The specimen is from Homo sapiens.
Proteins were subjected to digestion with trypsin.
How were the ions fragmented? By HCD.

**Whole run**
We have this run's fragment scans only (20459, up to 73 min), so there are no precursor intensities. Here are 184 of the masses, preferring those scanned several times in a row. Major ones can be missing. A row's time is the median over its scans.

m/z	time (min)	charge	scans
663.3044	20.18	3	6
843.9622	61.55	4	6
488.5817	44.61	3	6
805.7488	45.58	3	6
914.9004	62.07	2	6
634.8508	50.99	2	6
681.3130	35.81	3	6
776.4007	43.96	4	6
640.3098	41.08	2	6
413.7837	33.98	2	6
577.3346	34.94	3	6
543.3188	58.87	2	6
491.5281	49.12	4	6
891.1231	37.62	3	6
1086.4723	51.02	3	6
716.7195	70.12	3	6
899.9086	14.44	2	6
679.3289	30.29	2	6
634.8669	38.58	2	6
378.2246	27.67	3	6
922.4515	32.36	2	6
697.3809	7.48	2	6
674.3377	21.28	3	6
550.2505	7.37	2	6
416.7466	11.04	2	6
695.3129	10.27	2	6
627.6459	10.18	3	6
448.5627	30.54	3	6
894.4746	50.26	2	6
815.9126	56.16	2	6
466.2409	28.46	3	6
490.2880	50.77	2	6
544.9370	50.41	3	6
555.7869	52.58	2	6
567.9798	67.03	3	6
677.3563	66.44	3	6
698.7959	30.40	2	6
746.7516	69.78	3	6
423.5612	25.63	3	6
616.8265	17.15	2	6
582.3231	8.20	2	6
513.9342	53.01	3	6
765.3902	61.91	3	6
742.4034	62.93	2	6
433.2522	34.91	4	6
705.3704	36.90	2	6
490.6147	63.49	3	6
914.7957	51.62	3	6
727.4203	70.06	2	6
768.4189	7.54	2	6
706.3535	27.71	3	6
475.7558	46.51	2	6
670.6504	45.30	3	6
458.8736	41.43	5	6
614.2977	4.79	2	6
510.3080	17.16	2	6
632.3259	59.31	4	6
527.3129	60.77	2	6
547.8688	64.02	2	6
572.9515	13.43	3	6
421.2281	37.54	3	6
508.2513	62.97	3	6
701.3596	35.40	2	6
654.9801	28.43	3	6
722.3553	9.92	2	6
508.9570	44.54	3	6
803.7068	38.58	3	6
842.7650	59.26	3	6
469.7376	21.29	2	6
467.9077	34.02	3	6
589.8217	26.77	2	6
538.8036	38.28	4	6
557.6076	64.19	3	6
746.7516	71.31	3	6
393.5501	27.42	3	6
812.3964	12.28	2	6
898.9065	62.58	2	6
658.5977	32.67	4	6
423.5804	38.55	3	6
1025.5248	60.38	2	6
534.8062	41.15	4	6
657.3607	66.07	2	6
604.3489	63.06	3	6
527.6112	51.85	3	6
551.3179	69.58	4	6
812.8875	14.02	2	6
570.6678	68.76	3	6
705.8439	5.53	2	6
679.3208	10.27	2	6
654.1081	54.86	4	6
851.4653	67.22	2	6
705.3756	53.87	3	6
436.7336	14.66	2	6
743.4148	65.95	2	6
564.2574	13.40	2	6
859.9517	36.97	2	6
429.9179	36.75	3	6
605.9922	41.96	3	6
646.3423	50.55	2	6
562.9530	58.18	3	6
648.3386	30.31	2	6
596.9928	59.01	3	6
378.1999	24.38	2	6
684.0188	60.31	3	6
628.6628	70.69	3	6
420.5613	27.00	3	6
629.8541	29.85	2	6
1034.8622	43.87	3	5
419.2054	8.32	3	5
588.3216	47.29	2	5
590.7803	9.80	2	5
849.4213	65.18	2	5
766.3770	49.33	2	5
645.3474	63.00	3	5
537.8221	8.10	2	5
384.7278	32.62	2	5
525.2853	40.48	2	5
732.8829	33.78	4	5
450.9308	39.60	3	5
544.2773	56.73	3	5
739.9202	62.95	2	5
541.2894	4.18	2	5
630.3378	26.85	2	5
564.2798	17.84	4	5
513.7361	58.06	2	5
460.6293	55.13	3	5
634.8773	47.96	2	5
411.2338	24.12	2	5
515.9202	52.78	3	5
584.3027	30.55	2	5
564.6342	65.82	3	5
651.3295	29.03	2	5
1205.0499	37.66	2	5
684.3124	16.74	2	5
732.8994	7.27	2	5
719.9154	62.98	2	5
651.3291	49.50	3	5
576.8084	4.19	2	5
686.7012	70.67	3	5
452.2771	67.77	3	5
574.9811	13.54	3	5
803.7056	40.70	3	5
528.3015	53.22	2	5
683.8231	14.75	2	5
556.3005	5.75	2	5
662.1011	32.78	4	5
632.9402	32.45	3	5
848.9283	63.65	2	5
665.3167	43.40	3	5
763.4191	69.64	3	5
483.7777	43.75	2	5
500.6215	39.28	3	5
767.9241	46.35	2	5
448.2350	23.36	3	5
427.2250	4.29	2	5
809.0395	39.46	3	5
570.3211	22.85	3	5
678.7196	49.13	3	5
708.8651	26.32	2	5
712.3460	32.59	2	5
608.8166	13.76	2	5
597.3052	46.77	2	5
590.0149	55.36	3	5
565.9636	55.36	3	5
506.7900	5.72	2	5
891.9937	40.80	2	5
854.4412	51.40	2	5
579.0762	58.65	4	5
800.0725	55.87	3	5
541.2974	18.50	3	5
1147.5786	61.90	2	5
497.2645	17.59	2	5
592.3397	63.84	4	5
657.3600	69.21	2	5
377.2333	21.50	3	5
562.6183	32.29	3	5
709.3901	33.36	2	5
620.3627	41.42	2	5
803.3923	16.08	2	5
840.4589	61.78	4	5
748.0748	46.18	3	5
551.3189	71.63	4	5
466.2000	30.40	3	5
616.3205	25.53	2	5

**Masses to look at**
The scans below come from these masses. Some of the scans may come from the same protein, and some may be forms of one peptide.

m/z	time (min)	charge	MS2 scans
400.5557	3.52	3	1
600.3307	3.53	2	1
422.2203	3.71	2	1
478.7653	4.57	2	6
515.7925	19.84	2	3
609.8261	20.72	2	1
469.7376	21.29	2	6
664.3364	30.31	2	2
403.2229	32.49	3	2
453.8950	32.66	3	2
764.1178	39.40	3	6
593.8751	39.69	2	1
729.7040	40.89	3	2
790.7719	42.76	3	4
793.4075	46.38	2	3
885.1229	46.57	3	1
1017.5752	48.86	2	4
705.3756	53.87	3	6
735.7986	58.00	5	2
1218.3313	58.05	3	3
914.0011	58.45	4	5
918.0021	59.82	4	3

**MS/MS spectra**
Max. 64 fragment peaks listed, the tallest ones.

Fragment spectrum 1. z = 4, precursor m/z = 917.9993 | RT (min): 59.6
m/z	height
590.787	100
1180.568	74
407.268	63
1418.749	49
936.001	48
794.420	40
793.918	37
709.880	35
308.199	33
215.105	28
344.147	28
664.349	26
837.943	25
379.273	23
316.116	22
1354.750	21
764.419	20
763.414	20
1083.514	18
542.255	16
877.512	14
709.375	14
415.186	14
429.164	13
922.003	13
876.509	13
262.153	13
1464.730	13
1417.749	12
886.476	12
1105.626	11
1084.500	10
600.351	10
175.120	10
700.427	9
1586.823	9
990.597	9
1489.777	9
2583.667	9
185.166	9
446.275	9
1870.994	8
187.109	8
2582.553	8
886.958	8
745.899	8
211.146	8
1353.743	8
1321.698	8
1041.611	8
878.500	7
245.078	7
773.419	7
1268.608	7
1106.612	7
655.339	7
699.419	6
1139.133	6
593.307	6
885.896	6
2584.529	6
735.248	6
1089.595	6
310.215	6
Peaks accounted for: [(175.120, "y1"), (1083.514, "y9"), (542.255, "y9^2"), (1180.568, "y10"), (590.787, "y10^2"), (1489.777, "y13"), (1586.823, "y14"), (793.918, "y14^2"), (310.215, "b3"), (407.268, "b4"), (1139.133, "b21^2"), (185.166, "a2"), (379.273, "a4"), (308.199, "int. PPL"), (794.420, "y14^2 M+1")]
Likeliest peptide: LVPPLVPQRPAQGLM(+31.99)QEPVPPLVPPEHSELSER (confidence 35%); something unlisted (confidence 65%)
Protein: Structure-specific endonuclease subunit SLX4 (SLX4, Q8IY92), if the peptide is right

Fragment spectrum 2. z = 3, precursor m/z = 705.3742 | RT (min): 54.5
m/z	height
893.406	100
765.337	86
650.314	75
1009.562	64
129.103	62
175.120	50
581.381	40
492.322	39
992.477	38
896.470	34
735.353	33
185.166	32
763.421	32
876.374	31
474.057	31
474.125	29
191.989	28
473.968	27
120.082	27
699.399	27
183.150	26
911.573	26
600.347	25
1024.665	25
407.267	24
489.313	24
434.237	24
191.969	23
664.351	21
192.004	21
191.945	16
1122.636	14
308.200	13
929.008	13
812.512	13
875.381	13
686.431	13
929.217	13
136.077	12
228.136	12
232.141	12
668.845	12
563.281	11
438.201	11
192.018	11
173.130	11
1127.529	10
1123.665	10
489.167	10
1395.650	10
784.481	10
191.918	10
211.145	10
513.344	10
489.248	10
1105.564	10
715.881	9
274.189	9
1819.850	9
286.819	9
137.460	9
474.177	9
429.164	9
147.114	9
Peaks accounted for: [(175.120, "y1"), (232.141, "y2"), (434.237, "y4"), (563.281, "y5"), (650.314, "y6"), (765.337, "y7"), (893.406, "y8"), (992.477, "y9"), (1105.564, "y10"), (763.421, "y14^2"), (896.470, "b8"), (1009.562, "b9"), (1122.636, "b10"), (875.381, "y8-18"), (876.374, "y8-17"), (438.201, "y8-18^2"), (911.573, "b9-98"), (1024.665, "b10-98"), (183.150, "int. PL-28"), (211.145, "int. PL"), (228.136, "int. VQ"), (308.200, "int. PPL")]
Likeliest peptide: KPPVS(+79.97)PPLLLVQDSETTGR (confidence 95%)
Protein: Structure-specific endonuclease subunit SLX4 (SLX4, Q8IY92)

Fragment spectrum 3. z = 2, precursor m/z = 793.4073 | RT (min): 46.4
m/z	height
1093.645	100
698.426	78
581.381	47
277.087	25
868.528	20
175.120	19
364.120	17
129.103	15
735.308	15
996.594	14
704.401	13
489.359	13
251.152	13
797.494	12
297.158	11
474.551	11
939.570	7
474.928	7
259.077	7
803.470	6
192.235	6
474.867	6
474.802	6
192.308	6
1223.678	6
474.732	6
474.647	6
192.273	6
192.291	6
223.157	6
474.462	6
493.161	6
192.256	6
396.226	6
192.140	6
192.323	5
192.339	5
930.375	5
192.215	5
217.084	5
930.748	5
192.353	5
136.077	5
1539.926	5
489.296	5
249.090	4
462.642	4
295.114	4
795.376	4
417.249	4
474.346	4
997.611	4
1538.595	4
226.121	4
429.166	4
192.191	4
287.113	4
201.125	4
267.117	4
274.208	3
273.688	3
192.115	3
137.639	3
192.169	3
Peaks accounted for: [(417.249, "y3"), (698.426, "y6"), (797.494, "y7"), (868.528, "y8"), (939.570, "y9"), (996.594, "y10"), (1093.645, "y11"), (217.084, "b2"), (364.120, "b3"), (493.161, "b4"), (429.166, "b4-64"), (226.121, "int. PGA"), (297.158, "int. PGAA"), (396.226, "int. PGAAV")]
Likeliest peptide: SEM(+15.99)EPGAAVPALRLE (confidence 99%)
Protein: Structure-specific endonuclease subunit SLX4 (SLX4, Q8IY92)

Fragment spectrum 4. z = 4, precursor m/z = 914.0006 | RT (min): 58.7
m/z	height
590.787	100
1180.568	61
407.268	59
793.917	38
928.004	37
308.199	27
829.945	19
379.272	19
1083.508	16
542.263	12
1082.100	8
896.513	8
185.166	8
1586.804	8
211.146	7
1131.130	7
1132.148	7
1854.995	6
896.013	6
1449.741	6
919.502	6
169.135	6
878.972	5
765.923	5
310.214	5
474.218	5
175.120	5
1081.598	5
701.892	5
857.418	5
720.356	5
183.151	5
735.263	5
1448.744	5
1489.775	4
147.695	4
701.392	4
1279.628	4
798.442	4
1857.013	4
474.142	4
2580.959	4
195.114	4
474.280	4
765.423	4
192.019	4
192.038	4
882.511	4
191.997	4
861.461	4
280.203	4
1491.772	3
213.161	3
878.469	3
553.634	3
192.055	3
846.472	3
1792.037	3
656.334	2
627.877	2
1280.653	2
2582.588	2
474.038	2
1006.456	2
Peaks accounted for: [(175.120, "y1"), (720.356, "y6"), (857.418, "y7"), (1083.508, "y9"), (542.263, "y9^2"), (1180.568, "y10"), (590.787, "y10^2"), (1279.628, "y11"), (1489.775, "y13"), (793.917, "y14^2"), (213.161, "b2"), (310.214, "b3"), (407.268, "b4"), (1131.130, "b21^2"), (185.166, "a2"), (379.272, "a4"), (183.151, "int. PL-28"), (195.114, "int. PP"), (211.146, "int. PL"), (308.199, "int. PPL")]
Likeliest peptide: LVPPLVPQRPAQGLM(+15.99)QEPVPPLVPPEHSELSER (confidence 90%)
Protein: Structure-specific endonuclease subunit SLX4 (SLX4, Q8IY92)

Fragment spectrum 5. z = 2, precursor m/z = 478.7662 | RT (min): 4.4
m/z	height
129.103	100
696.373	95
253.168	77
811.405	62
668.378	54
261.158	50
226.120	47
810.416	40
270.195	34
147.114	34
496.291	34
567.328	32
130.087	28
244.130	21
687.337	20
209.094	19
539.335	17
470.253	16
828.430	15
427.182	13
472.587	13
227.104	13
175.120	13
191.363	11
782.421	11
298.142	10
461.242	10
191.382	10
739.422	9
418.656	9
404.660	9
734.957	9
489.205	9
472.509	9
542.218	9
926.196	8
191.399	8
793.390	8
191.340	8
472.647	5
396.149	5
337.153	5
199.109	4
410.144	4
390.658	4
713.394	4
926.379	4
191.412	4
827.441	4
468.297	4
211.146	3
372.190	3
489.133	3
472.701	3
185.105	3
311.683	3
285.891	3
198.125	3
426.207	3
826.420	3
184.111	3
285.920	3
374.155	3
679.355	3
Peaks accounted for: [(147.114, "y1"), (261.158, "y2"), (461.242, "y4"), (687.337, "y6"), (270.195, "b2"), (496.291, "b4"), (567.328, "b5"), (696.373, "b6"), (810.416, "b7"), (129.103, "y1-18"), (130.087, "y1-17"), (244.130, "y2-17"), (372.190, "y3-18"), (253.168, "b2-17"), (793.390, "b7-17"), (468.297, "a4"), (539.335, "a5"), (668.378, "a6"), (782.421, "a7"), (470.253, "precursor-17^2"), (199.109, "int. PE-28"), (209.094, "int. PE-18"), (227.104, "int. PE"), (298.142, "int. PEA"), (427.182, "int. PEAE")]
Likeliest peptide: IRPEAENK (confidence 99%)
Protein: Structure-specific endonuclease subunit SLX4 (SLX4, Q8IY92)

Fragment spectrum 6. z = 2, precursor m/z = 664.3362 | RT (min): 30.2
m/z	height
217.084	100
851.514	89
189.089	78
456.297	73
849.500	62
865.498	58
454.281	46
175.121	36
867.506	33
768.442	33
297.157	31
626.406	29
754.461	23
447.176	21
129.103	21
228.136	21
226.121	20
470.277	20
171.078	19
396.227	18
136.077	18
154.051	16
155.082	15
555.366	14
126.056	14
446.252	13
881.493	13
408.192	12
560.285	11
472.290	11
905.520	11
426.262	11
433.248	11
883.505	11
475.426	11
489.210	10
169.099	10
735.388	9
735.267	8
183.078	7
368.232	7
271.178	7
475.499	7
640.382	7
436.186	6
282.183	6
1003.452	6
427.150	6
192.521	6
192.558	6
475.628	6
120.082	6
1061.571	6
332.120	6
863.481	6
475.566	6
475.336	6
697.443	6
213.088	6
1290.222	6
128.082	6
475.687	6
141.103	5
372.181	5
Peaks accounted for: [(175.121, "y1"), (456.297, "y4"), (555.366, "y5"), (626.406, "y6"), (697.443, "y7"), (754.461, "y8"), (851.514, "y9"), (426.262, "y9^2"), (217.084, "b2"), (271.178, "y2-17"), (189.089, "a2"), (226.121, "int. PGA"), (282.183, "int. PAL"), (297.157, "int. PGAA"), (396.227, "int. PGAAV")]
Likeliest peptide: SEMEPGAAVPALR (confidence 90%)
Protein: Structure-specific endonuclease subunit SLX4 (SLX4, Q8IY92)

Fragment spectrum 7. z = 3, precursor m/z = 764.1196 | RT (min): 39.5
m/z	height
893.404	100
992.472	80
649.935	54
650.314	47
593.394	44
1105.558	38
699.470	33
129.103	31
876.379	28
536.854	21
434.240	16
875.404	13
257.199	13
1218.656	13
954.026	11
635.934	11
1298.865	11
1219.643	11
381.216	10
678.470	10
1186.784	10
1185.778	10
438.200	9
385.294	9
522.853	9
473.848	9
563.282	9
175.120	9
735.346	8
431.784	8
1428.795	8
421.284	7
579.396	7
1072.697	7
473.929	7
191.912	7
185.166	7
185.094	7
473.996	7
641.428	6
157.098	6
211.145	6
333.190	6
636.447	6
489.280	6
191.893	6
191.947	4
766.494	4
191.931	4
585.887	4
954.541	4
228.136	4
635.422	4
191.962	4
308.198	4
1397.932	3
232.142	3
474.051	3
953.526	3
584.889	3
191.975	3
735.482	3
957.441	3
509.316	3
Against scan 2, this peptide measures about 176.24 Da heavier. Recurring here: scan 2's y1, y2, y4, y5, y6, y8, y9 and y10. Moved by the same mass: that scan's b8 to 1072.697 (b10 here), b9 to 1185.778 (b11 here), b10 to 1298.865 (b12 here).
Peaks accounted for: [(175.120, "y1"), (232.142, "y2"), (333.190, "y3"), (434.240, "y4"), (563.282, "y5"), (650.314, "y6"), (893.404, "y8"), (992.472, "y9"), (1105.558, "y10"), (953.526, "y18^2"), (257.199, "b2"), (129.103, "b2^2"), (385.294, "b3"), (579.396, "b5"), (678.470, "b6"), (431.784, "b8^2"), (1072.697, "b10"), (536.854, "b10^2"), (1185.778, "b11"), (593.394, "b11^2"), (1298.865, "b12"), (649.935, "b12^2"), (1397.932, "b13"), (699.470, "b13^2"), (876.379, "y8-17"), (438.200, "y8-18^2"), (641.428, "b12-17^2"), (157.098, "int. SP-28"), (185.094, "int. SP"), (211.145, "int. PL"), (228.136, "int. VQ"), (308.198, "int. PPL"), (381.216, "int. PPVS"), (421.284, "int. PPLL"), (1186.784, "b11 M+1")]
Likeliest peptide: KKKPPVSPPLLLVQDSETTGR (confidence 99%)
Protein: Structure-specific endonuclease subunit SLX4 (SLX4, Q8IY92)

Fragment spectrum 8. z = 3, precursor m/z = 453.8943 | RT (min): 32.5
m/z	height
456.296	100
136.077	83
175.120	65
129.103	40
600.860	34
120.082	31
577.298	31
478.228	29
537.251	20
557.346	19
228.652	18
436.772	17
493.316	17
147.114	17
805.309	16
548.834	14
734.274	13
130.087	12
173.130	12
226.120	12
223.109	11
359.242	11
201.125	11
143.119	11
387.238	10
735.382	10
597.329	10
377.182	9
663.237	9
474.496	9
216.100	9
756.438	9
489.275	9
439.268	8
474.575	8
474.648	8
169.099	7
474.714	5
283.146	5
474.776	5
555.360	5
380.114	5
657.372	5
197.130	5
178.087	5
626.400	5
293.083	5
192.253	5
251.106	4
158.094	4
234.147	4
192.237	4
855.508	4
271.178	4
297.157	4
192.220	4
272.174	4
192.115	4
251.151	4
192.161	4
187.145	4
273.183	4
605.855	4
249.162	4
Against scan 6, the neutral mass is about 32.00 Da heavier. Recurring here: scan 6's y1, y4, y5 and y6.
Peaks accounted for: [(175.120, "y1"), (359.242, "y3"), (456.296, "y4"), (228.652, "y4^2"), (555.360, "y5"), (626.400, "y6"), (380.114, "b3"), (663.237, "b6"), (734.274, "b7"), (805.309, "b8"), (158.094, "y1-17"), (271.178, "y2-17"), (439.268, "y4-17"), (226.120, "int. PGA"), (297.157, "int. PGAA")]
Likeliest peptide: SEM(+31.99)EPGAAVPALR (confidence 85%); something unlisted (confidence 15%)
Protein: Structure-specific endonuclease subunit SLX4 (SLX4, Q8IY92)

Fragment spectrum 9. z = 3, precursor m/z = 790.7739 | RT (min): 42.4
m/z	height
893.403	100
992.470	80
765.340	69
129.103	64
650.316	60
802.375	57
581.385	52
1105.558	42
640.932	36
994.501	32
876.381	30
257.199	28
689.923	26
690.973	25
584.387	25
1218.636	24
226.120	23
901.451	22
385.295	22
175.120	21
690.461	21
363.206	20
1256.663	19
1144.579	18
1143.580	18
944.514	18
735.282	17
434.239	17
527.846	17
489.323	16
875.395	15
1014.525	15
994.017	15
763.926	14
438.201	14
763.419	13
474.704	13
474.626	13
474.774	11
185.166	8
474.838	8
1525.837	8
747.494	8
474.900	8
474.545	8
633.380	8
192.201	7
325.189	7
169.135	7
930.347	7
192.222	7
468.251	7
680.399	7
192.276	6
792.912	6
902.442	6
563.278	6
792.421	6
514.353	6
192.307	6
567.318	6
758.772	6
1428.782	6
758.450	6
Against scan 7, the neutral mass is about 79.96 Da heavier. Recurring here: scan 7's b3, y1, y4, y5, y6, y8, y9 and y10. Shifted by that mass, divided by the ion's charge: scan 7's b11^2 to 633.380, b12^2 to 689.923.
Peaks accounted for: [(175.120, "y1"), (434.239, "y4"), (563.278, "y5"), (650.316, "y6"), (765.340, "y7"), (893.403, "y8"), (992.470, "y9"), (1105.558, "y10"), (1218.636, "y11"), (1428.782, "y13"), (1525.837, "y14"), (763.419, "y14^2"), (257.199, "b2"), (129.103, "b2^2"), (385.295, "b3"), (633.380, "b11^2"), (689.923, "b12^2"), (875.395, "y8-18"), (876.381, "y8-17"), (438.201, "y8-18^2"), (944.514, "y18-98^2"), (747.494, "b7-98"), (527.846, "b10-98^2"), (584.387, "b11-98^2"), (640.932, "b12-98^2"), (690.461, "b13-98^2"), (763.926, "y14^2 M+1")]
Likeliest peptide: KKKPPVS(+79.97)PPLLLVQDSETTGR (confidence 90%)
Protein: Structure-specific endonuclease subunit SLX4 (SLX4, Q8IY92)

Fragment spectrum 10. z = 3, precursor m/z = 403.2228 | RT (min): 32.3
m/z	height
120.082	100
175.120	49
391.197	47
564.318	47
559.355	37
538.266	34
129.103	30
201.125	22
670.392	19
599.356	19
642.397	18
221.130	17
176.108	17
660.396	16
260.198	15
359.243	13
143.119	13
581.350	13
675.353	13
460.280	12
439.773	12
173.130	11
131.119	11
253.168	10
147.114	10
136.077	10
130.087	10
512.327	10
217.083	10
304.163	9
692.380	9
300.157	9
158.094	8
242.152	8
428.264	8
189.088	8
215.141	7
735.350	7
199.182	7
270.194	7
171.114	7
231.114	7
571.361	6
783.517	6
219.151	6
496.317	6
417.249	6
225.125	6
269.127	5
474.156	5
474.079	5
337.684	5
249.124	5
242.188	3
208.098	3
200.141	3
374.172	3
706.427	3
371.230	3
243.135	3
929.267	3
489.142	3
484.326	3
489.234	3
Peaks accounted for: [(175.120, "y1"), (304.163, "y2"), (391.197, "y3"), (538.266, "y4"), (270.194, "b2"), (512.327, "b4"), (599.356, "b5"), (670.392, "b6"), (158.094, "y1-17"), (374.172, "y3-17"), (253.168, "b2-17"), (581.350, "b5-18"), (484.326, "a4"), (571.361, "a5"), (642.397, "a6"), (120.082, "immonium F")]
Likeliest peptide: LRLESAFSER (confidence 99%)
Protein: Structure-specific endonuclease subunit SLX4 (SLX4, Q8IY92)

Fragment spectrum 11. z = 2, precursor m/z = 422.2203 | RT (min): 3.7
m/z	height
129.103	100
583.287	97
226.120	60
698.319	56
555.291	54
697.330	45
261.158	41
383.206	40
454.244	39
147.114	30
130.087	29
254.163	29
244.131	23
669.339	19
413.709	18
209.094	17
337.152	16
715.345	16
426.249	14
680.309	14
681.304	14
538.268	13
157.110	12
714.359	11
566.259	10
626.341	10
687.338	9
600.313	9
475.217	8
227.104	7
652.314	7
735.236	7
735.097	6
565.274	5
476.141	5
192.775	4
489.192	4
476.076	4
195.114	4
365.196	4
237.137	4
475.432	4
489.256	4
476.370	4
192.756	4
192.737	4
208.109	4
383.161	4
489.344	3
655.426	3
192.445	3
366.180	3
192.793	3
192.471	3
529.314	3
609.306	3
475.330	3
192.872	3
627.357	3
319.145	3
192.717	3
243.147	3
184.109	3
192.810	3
Against scan 5, the neutral mass is about 113.09 Da lighter. The peaks in common include scan 5's y1, y2 and y6. Moved by the same mass: that scan's b4 to 383.206 (b3 here), b5 to 454.244 (b4 here), b6 to 583.287 (b5 here), b7 to 697.330 (b6 here).
Peaks accounted for: [(147.114, "y1"), (261.158, "y2"), (687.338, "y6"), (254.163, "b2"), (383.206, "b3"), (454.244, "b4"), (583.287, "b5"), (697.330, "b6"), (129.103, "y1-18"), (130.087, "y1-17"), (243.147, "y2-18"), (244.131, "y2-17"), (237.137, "b2-17"), (365.196, "b3-18"), (366.180, "b3-17"), (565.274, "b5-18"), (566.259, "b5-17"), (680.309, "b6-17"), (426.249, "a4"), (555.291, "a5"), (669.339, "a6"), (413.709, "precursor-17^2"), (209.094, "int. PE-18"), (227.104, "int. PE")]
Likeliest peptide: RPEAENK (confidence 90%)
Protein: Structure-specific endonuclease subunit SLX4 (SLX4, Q8IY92)

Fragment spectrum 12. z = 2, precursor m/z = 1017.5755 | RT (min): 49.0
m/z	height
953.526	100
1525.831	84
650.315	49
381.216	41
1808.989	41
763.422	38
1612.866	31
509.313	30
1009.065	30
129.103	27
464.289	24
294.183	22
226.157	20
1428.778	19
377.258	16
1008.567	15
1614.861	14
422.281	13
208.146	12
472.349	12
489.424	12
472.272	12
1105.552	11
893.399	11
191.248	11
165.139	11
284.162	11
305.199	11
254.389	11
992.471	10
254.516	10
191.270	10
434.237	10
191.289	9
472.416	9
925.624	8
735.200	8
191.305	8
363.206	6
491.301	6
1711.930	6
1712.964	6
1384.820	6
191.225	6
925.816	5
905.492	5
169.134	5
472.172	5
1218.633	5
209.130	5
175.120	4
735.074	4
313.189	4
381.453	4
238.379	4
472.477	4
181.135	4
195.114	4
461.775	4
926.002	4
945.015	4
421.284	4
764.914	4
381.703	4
Against scan 2, this peptide measures about 79.96 Da lighter. Recurring here: scan 2's y1, y4, y6, y8, y9, y10 and y14^2.
Peaks accounted for: [(175.120, "y1"), (434.237, "y4"), (650.315, "y6"), (893.399, "y8"), (992.471, "y9"), (1105.552, "y10"), (1218.633, "y11"), (1428.778, "y13"), (1525.831, "y14"), (763.422, "y14^2"), (1612.866, "y15"), (1711.930, "y16"), (1808.989, "y17"), (953.526, "y18^2"), (226.157, "b2"), (422.281, "b4"), (509.313, "b5"), (1384.820, "b13"), (945.015, "y18-17^2"), (208.146, "b2-18"), (209.130, "b2-17"), (305.199, "b3-18"), (491.301, "b5-18"), (1008.567, "precursor-18^2"), (1009.065, "precursor-17^2"), (195.114, "int. PP"), (284.162, "int. PVS"), (294.183, "int. PPV"), (381.216, "int. PPVS"), (421.284, "int. PPLL")]
Likeliest peptide: KPPVSPPLLLVQDSETTGR (confidence 99%)
Protein: Structure-specific endonuclease subunit SLX4 (SLX4, Q8IY92)

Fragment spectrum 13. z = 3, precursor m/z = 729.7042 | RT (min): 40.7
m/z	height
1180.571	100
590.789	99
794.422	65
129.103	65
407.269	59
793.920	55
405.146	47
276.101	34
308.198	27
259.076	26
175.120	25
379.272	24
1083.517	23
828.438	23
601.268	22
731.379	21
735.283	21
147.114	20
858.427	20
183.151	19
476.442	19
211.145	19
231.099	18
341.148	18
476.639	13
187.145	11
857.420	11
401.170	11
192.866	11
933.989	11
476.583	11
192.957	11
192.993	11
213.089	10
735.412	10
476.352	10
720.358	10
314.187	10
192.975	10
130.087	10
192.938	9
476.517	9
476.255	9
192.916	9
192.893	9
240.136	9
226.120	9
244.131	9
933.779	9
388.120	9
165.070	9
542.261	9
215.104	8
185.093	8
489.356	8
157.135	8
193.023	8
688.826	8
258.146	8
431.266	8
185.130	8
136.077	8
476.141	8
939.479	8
Relative to scan 4, the neutral mass is about 1465.88 Da lighter. The peaks in common include that scan's y1, y6, y7, y9, y9^2, y10, y10^2 and y14^2.
Peaks accounted for: [(175.120, "y1"), (720.358, "y6"), (857.420, "y7"), (1083.517, "y9"), (542.261, "y9^2"), (1180.571, "y10"), (590.789, "y10^2"), (793.920, "y14^2"), (276.101, "b2"), (405.146, "b3"), (601.268, "b5"), (244.131, "y4-17^2"), (259.076, "b2-17"), (341.148, "b3-64"), (388.120, "b3-17"), (731.379, "b7-64"), (308.198, "int. PPL"), (407.269, "int. VPPL"), (794.422, "y14^2 M+1")]
Likeliest peptide: M(+15.99)QEPVPPLVPPEHSELSER (confidence 90%)
Protein: Structure-specific endonuclease subunit SLX4 (SLX4, Q8IY92)

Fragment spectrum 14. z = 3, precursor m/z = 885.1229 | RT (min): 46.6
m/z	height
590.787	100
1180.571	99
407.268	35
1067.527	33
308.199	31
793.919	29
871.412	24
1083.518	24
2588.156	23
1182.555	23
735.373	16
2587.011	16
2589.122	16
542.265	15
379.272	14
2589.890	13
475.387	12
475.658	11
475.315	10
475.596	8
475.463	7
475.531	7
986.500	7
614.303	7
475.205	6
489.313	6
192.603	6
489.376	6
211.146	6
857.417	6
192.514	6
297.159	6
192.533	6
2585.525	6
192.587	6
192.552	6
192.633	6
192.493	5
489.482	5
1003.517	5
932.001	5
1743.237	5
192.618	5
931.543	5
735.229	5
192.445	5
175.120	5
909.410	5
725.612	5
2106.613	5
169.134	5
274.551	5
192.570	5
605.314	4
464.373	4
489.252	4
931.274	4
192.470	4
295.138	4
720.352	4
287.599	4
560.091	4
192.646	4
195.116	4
Against scan 13, the neutral mass is about 466.26 Da heavier. Shared peaks include scan 13's y1, y6, y7, y9, y9^2, y10, y10^2 and y14^2. Moved by the same mass: that scan's b3 to 871.412 (b8 here), b5 to 1067.527 (b10 here).
Peaks accounted for: [(175.120, "y1"), (720.352, "y6"), (857.417, "y7"), (1083.518, "y9"), (542.265, "y9^2"), (1180.571, "y10"), (590.787, "y10^2"), (793.919, "y14^2"), (297.159, "b3"), (614.303, "b6"), (871.412, "b8"), (1067.527, "b10"), (195.116, "int. PP"), (211.146, "int. PL"), (308.199, "int. PPL"), (407.268, "int. VPPL")]
Likeliest peptide: PAQGLM(+15.99)QEPVPPLVPPEHSELSER (confidence 90%)
Protein: Structure-specific endonuclease subunit SLX4 (SLX4, Q8IY92)

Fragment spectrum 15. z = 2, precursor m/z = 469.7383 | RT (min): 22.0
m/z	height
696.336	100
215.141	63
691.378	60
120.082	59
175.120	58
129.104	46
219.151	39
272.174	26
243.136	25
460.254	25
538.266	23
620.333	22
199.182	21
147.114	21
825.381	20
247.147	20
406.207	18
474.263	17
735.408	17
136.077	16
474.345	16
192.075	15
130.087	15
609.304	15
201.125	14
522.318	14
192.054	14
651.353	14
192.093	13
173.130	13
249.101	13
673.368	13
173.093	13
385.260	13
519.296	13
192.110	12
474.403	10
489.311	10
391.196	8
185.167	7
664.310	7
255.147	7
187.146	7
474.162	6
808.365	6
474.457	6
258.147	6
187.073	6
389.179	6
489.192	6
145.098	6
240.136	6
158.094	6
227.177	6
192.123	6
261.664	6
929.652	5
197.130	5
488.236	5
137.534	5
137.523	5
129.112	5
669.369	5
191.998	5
Compared with scan 10, the neutral mass is about 269.18 Da lighter. Shared peaks include that scan's y1, y3 and y4. Moved by the same mass: that scan's b4 to 243.136 (b2 here).
Peaks accounted for: [(175.120, "y1"), (391.196, "y3"), (538.266, "y4"), (609.304, "y5"), (696.336, "y6"), (825.381, "y7"), (243.136, "b2"), (158.094, "y1-17"), (215.141, "a2"), (120.082, "immonium F")]
Likeliest peptide: LESAFSER (confidence 99%)
Protein: Structure-specific endonuclease subunit SLX4 (SLX4, Q8IY92)

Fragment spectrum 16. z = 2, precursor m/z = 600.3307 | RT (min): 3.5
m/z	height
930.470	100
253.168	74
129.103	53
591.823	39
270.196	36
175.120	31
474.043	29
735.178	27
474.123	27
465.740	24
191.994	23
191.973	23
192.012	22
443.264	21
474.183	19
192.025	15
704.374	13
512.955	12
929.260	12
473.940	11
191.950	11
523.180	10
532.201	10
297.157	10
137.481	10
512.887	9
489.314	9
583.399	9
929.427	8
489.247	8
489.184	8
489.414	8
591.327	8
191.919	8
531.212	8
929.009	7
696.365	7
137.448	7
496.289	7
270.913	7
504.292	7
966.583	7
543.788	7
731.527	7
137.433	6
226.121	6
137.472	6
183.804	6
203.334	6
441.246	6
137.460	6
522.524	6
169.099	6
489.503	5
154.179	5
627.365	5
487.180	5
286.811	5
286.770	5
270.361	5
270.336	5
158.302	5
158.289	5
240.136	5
Against scan 5, this peptide measures about 243.13 Da heavier. Shared peaks include that scan's b2, b4 and b6. Moved by the same mass: scan 5's y2 to 504.292 (y4 here), y4 to 704.374 (y6 here), y6 to 930.470 (y8 here).
Peaks accounted for: [(175.120, "y1"), (504.292, "y4"), (704.374, "y6"), (930.470, "y8"), (465.740, "y8^2"), (543.788, "y9^2"), (270.196, "b2"), (496.289, "b4"), (696.365, "b6"), (253.168, "b2-17"), (591.327, "precursor-18^2"), (591.823, "precursor-17^2")]
Likeliest peptide: IRPEAENKSR (confidence 95%)
Protein: Structure-specific endonuclease subunit SLX4 (SLX4, Q8IY92)

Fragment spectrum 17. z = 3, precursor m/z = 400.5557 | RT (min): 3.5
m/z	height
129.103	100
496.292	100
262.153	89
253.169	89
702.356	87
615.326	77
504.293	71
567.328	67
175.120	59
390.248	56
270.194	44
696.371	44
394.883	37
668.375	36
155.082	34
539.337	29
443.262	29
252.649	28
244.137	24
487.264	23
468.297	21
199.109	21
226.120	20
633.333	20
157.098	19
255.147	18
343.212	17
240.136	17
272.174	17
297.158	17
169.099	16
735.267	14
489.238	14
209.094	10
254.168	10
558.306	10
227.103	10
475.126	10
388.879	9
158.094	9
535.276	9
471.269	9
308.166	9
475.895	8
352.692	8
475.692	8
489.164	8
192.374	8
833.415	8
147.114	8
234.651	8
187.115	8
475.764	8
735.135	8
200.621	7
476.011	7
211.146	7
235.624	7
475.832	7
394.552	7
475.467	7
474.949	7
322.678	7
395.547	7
The same neutral mass as scan 16, in a different charge state and at about the same time. Recurring here: that scan's b2, b4, b6, y1 and y4.
Peaks accounted for: [(175.120, "y1"), (262.153, "y2"), (390.248, "y3"), (504.293, "y4"), (252.649, "y4^2"), (633.333, "y5"), (352.692, "y6^2"), (833.415, "y7"), (270.194, "b2"), (496.292, "b4"), (567.328, "b5"), (696.371, "b6"), (158.094, "y1-17"), (187.115, "y3-17^2"), (487.264, "y4-17"), (615.326, "y5-18"), (308.166, "y5-18^2"), (535.276, "y9-17^2"), (253.169, "b2-17"), (240.136, "b4-17^2"), (468.297, "a4"), (539.337, "a5"), (668.375, "a6"), (394.552, "precursor-18^3"), (394.883, "precursor-17^3"), (199.109, "int. PE-28"), (209.094, "int. PE-18"), (227.103, "int. PE")]
Likeliest peptide: IRPEAENKSR (confidence 90%)
Protein: Structure-specific endonuclease subunit SLX4 (SLX4, Q8IY92)

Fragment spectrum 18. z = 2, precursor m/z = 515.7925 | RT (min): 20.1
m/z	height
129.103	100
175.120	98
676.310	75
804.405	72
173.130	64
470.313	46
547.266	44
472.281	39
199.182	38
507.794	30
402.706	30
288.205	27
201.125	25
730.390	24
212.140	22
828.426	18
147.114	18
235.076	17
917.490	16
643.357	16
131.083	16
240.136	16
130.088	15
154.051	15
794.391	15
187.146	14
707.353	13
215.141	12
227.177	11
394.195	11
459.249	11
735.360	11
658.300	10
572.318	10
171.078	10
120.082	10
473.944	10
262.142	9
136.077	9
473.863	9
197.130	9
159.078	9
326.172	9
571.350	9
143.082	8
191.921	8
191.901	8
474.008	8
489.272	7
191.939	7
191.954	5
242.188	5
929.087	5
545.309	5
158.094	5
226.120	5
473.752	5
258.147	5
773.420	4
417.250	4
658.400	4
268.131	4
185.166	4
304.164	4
Peaks accounted for: [(175.120, "y1"), (304.164, "y2"), (547.266, "y4"), (676.310, "y5"), (804.405, "y6"), (402.706, "y6^2"), (917.490, "y7"), (459.249, "y7^2"), (227.177, "b2"), (158.094, "y1-17"), (658.300, "y5-18"), (394.195, "y6-17^2"), (199.182, "a2")]
Likeliest peptide: ILKEGWER (confidence 99%)
Protein: Structure-specific endonuclease subunit SLX4 (SLX4, Q8IY92)

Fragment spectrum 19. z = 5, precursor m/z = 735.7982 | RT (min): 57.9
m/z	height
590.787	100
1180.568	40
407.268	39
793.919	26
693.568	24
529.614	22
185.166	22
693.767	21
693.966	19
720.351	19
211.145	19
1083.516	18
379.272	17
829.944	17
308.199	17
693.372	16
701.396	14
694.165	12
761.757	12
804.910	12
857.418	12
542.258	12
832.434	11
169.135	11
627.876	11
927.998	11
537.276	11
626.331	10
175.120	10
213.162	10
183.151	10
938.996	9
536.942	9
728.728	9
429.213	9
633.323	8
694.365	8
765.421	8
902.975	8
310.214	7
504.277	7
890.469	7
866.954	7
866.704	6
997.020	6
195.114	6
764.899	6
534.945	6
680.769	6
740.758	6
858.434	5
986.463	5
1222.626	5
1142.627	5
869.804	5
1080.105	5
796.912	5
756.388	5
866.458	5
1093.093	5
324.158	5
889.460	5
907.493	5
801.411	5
Peaks accounted for: none
Likeliest peptide: unassigned

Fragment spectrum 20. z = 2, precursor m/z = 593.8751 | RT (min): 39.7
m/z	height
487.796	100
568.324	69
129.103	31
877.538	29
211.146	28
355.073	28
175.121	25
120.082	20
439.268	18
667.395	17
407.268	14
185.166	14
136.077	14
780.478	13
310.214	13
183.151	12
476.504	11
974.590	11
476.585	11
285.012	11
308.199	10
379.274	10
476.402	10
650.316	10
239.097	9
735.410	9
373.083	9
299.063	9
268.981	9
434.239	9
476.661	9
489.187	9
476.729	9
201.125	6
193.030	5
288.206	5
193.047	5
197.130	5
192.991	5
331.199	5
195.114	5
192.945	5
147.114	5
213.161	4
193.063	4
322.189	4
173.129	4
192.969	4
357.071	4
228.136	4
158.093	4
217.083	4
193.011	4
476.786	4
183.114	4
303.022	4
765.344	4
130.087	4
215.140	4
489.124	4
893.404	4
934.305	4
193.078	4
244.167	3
Compared with scan 4, this peptide measures about 2466.24 Da lighter. The peaks in common include scan 4's b2, b3 and b4.
Peaks accounted for: [(568.324, "y5"), (667.395, "y6"), (780.478, "y7"), (877.538, "y8"), (439.268, "y8^2"), (974.590, "y9"), (487.796, "y9^2"), (213.161, "b2"), (310.214, "b3"), (407.268, "b4"), (185.166, "a2"), (379.274, "a4"), (183.151, "int. PL-28"), (195.114, "int. PP"), (197.130, "int. VP"), (211.146, "int. PL"), (308.199, "int. PPL")]
Likeliest peptide: LVPPLVPQRPA (confidence 99%)
Protein: Structure-specific endonuclease subunit SLX4 (SLX4, Q8IY92)

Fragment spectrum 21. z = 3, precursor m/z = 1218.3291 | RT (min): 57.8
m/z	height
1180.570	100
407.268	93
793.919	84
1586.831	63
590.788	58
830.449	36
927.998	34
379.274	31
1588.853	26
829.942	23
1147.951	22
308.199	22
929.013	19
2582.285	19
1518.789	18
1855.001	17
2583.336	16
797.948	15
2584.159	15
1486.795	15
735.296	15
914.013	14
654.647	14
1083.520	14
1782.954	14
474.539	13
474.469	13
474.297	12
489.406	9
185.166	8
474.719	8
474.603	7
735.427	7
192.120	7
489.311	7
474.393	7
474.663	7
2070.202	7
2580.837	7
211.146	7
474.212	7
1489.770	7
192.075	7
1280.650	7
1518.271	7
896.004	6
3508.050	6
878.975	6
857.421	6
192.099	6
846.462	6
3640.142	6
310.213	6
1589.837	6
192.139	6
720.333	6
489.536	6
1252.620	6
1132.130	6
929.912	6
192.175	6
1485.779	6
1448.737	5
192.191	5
Same neutral mass as scan 4, in a different charge state. Recurring here: scan 4's b3, b4, y7, y9, y10, y10^2, y13 and y14^2.
Peaks accounted for: [(857.421, "y7"), (1083.520, "y9"), (1180.570, "y10"), (590.788, "y10^2"), (1489.770, "y13"), (1586.831, "y14"), (793.919, "y14^2"), (1782.954, "y16"), (310.213, "b3"), (407.268, "b4"), (185.166, "a2"), (379.274, "a4"), (211.146, "int. PL"), (308.199, "int. PPL")]
Likeliest peptide: LVPPLVPQRPAQGLM(+15.99)QEPVPPLVPPEHSELSER (confidence 85%); something unlisted (confidence 15%)
Protein: Structure-specific endonuclease subunit SLX4 (SLX4, Q8IY92)

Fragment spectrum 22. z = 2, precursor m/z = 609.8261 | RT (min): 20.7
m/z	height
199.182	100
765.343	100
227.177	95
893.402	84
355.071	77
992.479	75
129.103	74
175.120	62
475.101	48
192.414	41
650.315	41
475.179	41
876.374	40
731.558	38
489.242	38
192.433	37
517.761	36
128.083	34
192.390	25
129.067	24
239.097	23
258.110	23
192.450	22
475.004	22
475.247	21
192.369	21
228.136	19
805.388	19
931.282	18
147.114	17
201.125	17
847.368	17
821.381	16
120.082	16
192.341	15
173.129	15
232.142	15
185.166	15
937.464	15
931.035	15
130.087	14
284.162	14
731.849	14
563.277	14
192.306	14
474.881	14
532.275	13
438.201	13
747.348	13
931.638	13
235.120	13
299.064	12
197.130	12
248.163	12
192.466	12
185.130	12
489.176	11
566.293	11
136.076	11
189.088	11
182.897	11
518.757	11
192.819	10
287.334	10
Against scan 12, this peptide measures about 815.50 Da lighter. Recurring here: scan 12's y1, y6, y8 and y9.
Peaks accounted for: [(175.120, "y1"), (232.142, "y2"), (563.277, "y5"), (650.315, "y6"), (765.343, "y7"), (893.402, "y8"), (992.479, "y9"), (227.177, "b2"), (876.374, "y8-17"), (438.201, "y8-18^2"), (199.182, "a2")]
Likeliest peptide: LLVQDSETTGR (confidence 99%)
Protein: Structure-specific endonuclease subunit SLX4 (SLX4, Q8IY92)

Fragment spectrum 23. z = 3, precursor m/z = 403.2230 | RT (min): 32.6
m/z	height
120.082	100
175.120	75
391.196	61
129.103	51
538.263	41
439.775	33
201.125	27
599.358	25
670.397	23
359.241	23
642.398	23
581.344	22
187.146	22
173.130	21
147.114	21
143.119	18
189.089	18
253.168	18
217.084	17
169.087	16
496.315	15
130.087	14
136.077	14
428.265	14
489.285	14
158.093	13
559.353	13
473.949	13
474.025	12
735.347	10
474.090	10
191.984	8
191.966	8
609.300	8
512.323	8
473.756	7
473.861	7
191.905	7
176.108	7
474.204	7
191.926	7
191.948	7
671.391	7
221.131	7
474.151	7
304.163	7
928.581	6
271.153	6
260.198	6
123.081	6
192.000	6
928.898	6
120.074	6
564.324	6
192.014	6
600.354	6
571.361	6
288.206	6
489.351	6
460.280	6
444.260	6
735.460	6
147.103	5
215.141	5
Same precursor as scan 10 and at about the same time. Shared peaks include that scan's b4, b5, b6, y1, y2, y3 and y4.
Peaks accounted for: [(175.120, "y1"), (304.163, "y2"), (391.196, "y3"), (538.263, "y4"), (609.300, "y5"), (512.323, "b4"), (599.358, "b5"), (670.397, "b6"), (158.093, "y1-17"), (253.168, "b2-17"), (581.344, "b5-18"), (571.361, "a5"), (642.398, "a6"), (120.082, "immonium F")]
Likeliest peptide: LRLESAFSER (confidence 99%)
Protein: Structure-specific endonuclease subunit SLX4 (SLX4, Q8IY92)

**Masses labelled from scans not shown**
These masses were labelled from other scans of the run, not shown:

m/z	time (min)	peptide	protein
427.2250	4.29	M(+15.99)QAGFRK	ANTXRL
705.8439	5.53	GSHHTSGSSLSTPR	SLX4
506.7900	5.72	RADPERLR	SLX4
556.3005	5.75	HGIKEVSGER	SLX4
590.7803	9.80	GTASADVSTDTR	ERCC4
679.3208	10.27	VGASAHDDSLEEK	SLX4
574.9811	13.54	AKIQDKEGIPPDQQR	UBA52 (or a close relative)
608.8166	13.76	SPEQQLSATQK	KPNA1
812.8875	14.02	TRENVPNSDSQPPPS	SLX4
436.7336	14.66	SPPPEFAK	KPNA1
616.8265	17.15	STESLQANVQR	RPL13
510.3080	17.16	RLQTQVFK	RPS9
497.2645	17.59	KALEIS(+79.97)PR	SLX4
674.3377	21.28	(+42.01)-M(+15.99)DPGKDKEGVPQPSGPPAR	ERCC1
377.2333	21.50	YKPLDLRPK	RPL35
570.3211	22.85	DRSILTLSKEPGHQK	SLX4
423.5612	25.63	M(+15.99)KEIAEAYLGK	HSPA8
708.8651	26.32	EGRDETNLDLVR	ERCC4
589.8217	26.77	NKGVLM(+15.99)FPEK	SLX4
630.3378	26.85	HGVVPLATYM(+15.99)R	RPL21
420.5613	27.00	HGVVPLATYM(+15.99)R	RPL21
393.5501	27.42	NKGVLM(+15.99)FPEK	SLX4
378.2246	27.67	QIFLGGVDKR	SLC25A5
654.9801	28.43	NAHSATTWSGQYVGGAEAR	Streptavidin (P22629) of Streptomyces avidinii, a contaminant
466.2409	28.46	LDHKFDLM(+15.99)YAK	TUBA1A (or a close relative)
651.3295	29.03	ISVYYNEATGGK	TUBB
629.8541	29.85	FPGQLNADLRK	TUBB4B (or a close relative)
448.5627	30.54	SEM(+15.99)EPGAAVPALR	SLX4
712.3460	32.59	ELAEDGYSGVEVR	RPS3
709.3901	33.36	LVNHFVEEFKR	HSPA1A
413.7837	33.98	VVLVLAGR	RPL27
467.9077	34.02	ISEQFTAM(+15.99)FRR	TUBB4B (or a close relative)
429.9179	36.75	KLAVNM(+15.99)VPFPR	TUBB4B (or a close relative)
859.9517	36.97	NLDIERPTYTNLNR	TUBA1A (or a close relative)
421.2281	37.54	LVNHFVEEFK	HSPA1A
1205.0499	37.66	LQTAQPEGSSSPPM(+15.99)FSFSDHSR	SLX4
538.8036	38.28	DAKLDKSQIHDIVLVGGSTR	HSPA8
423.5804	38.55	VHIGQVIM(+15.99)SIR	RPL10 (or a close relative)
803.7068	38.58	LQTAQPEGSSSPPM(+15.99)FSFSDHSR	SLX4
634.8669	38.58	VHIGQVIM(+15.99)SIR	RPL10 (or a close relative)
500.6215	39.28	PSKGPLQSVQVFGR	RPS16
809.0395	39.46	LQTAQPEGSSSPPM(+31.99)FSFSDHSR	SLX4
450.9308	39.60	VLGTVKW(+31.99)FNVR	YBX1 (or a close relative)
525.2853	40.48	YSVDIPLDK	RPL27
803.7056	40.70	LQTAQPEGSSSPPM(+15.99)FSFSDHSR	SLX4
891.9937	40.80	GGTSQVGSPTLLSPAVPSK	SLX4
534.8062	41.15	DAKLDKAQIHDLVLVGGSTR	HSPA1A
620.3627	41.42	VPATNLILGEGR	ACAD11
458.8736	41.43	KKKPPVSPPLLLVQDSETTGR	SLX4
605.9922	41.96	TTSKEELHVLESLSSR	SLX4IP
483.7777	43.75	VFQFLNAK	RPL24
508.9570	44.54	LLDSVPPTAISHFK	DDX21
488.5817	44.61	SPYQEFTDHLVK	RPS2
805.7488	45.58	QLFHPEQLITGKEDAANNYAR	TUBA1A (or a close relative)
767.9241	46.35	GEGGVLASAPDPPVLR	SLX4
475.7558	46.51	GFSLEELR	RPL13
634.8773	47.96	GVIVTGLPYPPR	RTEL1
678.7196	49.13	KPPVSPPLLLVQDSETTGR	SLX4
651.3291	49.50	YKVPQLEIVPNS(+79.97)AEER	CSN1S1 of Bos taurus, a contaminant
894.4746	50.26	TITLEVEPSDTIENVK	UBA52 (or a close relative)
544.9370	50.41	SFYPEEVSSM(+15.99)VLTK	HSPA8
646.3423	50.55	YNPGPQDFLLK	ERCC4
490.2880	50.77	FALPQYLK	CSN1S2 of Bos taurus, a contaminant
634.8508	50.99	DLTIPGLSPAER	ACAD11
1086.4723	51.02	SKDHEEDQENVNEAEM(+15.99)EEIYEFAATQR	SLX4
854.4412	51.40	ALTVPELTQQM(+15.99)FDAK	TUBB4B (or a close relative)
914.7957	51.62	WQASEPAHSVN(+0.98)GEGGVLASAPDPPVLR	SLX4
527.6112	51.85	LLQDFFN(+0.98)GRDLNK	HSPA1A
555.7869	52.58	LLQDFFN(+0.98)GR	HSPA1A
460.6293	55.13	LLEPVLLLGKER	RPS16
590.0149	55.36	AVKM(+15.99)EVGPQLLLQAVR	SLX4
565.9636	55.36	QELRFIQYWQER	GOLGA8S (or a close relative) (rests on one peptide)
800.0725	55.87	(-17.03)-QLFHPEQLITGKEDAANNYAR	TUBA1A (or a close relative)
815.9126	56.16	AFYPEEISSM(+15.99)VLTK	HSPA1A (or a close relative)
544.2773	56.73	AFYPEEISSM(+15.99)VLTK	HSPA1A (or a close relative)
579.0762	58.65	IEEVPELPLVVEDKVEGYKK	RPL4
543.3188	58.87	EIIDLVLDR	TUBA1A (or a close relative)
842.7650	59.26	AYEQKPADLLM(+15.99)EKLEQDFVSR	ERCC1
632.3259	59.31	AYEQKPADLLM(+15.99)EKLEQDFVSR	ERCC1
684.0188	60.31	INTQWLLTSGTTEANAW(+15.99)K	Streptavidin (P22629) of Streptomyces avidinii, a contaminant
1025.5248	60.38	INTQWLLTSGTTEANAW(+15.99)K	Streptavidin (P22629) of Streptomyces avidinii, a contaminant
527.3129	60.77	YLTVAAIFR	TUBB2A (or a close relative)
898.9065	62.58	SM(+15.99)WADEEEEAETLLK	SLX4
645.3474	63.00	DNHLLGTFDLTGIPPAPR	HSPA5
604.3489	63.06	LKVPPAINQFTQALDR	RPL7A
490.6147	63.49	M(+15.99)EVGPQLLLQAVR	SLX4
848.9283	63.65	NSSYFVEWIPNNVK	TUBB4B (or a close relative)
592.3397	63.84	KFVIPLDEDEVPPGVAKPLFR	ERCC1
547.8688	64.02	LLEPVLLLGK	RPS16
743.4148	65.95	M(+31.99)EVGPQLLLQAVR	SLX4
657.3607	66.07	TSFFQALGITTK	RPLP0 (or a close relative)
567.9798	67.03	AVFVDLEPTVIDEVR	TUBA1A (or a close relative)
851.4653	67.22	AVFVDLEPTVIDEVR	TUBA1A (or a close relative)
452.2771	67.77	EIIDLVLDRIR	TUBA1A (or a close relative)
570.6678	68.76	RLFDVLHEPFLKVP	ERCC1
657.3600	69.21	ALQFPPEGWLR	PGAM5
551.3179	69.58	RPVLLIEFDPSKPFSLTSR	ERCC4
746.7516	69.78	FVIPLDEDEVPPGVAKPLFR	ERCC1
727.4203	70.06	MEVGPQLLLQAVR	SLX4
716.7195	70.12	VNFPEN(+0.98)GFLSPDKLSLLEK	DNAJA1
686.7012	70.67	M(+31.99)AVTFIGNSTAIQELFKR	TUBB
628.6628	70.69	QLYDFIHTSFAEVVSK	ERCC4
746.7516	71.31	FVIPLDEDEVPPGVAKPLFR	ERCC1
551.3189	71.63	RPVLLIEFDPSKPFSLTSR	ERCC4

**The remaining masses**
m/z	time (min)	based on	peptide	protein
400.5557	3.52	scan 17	IRPEAENKSR	SLX4
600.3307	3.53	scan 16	IRPEAENKSR	SLX4
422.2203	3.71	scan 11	RPEAENK	SLX4
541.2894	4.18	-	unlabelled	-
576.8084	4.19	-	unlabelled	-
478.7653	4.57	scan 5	IRPEAENK	SLX4
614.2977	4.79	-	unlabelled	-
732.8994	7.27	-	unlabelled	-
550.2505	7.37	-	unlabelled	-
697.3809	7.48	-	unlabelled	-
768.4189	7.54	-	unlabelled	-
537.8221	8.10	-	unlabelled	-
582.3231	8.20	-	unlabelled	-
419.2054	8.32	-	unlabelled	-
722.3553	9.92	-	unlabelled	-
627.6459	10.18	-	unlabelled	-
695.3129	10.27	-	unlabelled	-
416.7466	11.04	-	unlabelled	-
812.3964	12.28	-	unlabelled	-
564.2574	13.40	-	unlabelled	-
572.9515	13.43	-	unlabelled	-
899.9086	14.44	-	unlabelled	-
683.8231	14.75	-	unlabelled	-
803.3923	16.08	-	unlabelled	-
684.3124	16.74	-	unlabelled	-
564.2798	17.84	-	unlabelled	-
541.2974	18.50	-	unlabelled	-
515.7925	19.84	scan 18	ILKEGWER	SLX4
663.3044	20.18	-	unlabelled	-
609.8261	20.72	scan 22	LLVQDSETTGR	SLX4
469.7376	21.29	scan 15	LESAFSER	SLX4
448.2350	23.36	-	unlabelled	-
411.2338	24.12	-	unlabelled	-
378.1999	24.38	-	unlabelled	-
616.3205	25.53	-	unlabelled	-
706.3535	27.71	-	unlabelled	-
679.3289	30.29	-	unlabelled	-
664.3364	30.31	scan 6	SEMEPGAAVPALR	SLX4
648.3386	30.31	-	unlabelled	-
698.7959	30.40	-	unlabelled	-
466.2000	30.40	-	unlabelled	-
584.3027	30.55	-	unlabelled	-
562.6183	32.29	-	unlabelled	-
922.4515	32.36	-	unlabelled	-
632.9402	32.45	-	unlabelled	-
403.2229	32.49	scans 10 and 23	LRLESAFSER	SLX4
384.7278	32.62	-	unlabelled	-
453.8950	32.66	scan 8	SEM(+31.99)EPGAAVPALR	SLX4
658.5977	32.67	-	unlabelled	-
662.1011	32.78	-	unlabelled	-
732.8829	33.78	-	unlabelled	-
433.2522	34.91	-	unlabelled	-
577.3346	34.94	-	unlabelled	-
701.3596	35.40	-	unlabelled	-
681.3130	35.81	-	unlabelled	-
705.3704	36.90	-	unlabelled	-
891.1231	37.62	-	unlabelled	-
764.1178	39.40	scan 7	KKKPPVSPPLLLVQDSETTGR	SLX4
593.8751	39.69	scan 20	LVPPLVPQRPA	SLX4
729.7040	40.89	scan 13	M(+15.99)QEPVPPLVPPEHSELSER	SLX4
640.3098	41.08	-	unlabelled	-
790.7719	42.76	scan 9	KKKPPVS(+79.97)PPLLLVQDSETTGR	SLX4
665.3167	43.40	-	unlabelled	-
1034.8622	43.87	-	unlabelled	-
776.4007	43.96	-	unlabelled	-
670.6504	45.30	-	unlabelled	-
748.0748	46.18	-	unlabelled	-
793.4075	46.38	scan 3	SEM(+15.99)EPGAAVPALRLE	SLX4
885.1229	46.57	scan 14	PAQGLM(+15.99)QEPVPPLVPPEHSELSER	SLX4
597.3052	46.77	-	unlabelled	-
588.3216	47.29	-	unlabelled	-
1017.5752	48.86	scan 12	KPPVSPPLLLVQDSETTGR	SLX4
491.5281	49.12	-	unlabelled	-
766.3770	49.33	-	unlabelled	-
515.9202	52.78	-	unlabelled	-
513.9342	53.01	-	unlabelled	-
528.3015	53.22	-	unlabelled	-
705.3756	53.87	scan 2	KPPVS(+79.97)PPLLLVQDSETTGR	SLX4
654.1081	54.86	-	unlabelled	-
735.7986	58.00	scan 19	unlabelled	-
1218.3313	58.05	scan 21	LVPPLVPQRPAQGLM(+15.99)QEPVPPLVPPEHSELSER	SLX4
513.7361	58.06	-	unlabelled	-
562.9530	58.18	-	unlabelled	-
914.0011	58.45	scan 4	LVPPLVPQRPAQGLM(+15.99)QEPVPPLVPPEHSELSER	SLX4
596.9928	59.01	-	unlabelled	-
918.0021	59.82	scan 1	LVPPLVPQRPAQGLM(+31.99)QEPVPPLVPPEHSELSER (only a guess)	SLX4, if the peptide is right
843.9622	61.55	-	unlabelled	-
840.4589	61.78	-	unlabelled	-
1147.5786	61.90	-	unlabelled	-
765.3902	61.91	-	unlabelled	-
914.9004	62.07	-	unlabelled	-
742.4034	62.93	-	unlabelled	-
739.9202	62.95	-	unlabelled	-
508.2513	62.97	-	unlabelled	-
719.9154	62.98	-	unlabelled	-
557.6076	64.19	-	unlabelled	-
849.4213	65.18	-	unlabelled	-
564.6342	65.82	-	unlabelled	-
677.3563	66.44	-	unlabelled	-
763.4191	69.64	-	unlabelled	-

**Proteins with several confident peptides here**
- Scans 2, 3, 4, 5, 6, 7, 8, 9, 10, 11, 12, 13, 14, 15, 16, 17, 18, 20, 21, 22 and 23: 15 peptides of Structure-specific endonuclease subunit SLX4 (SLX4, Q8IY92). These scans cover residues 430-481, 508-515 and 550-582 of its 1834 residues. Scan 1 may belong here too.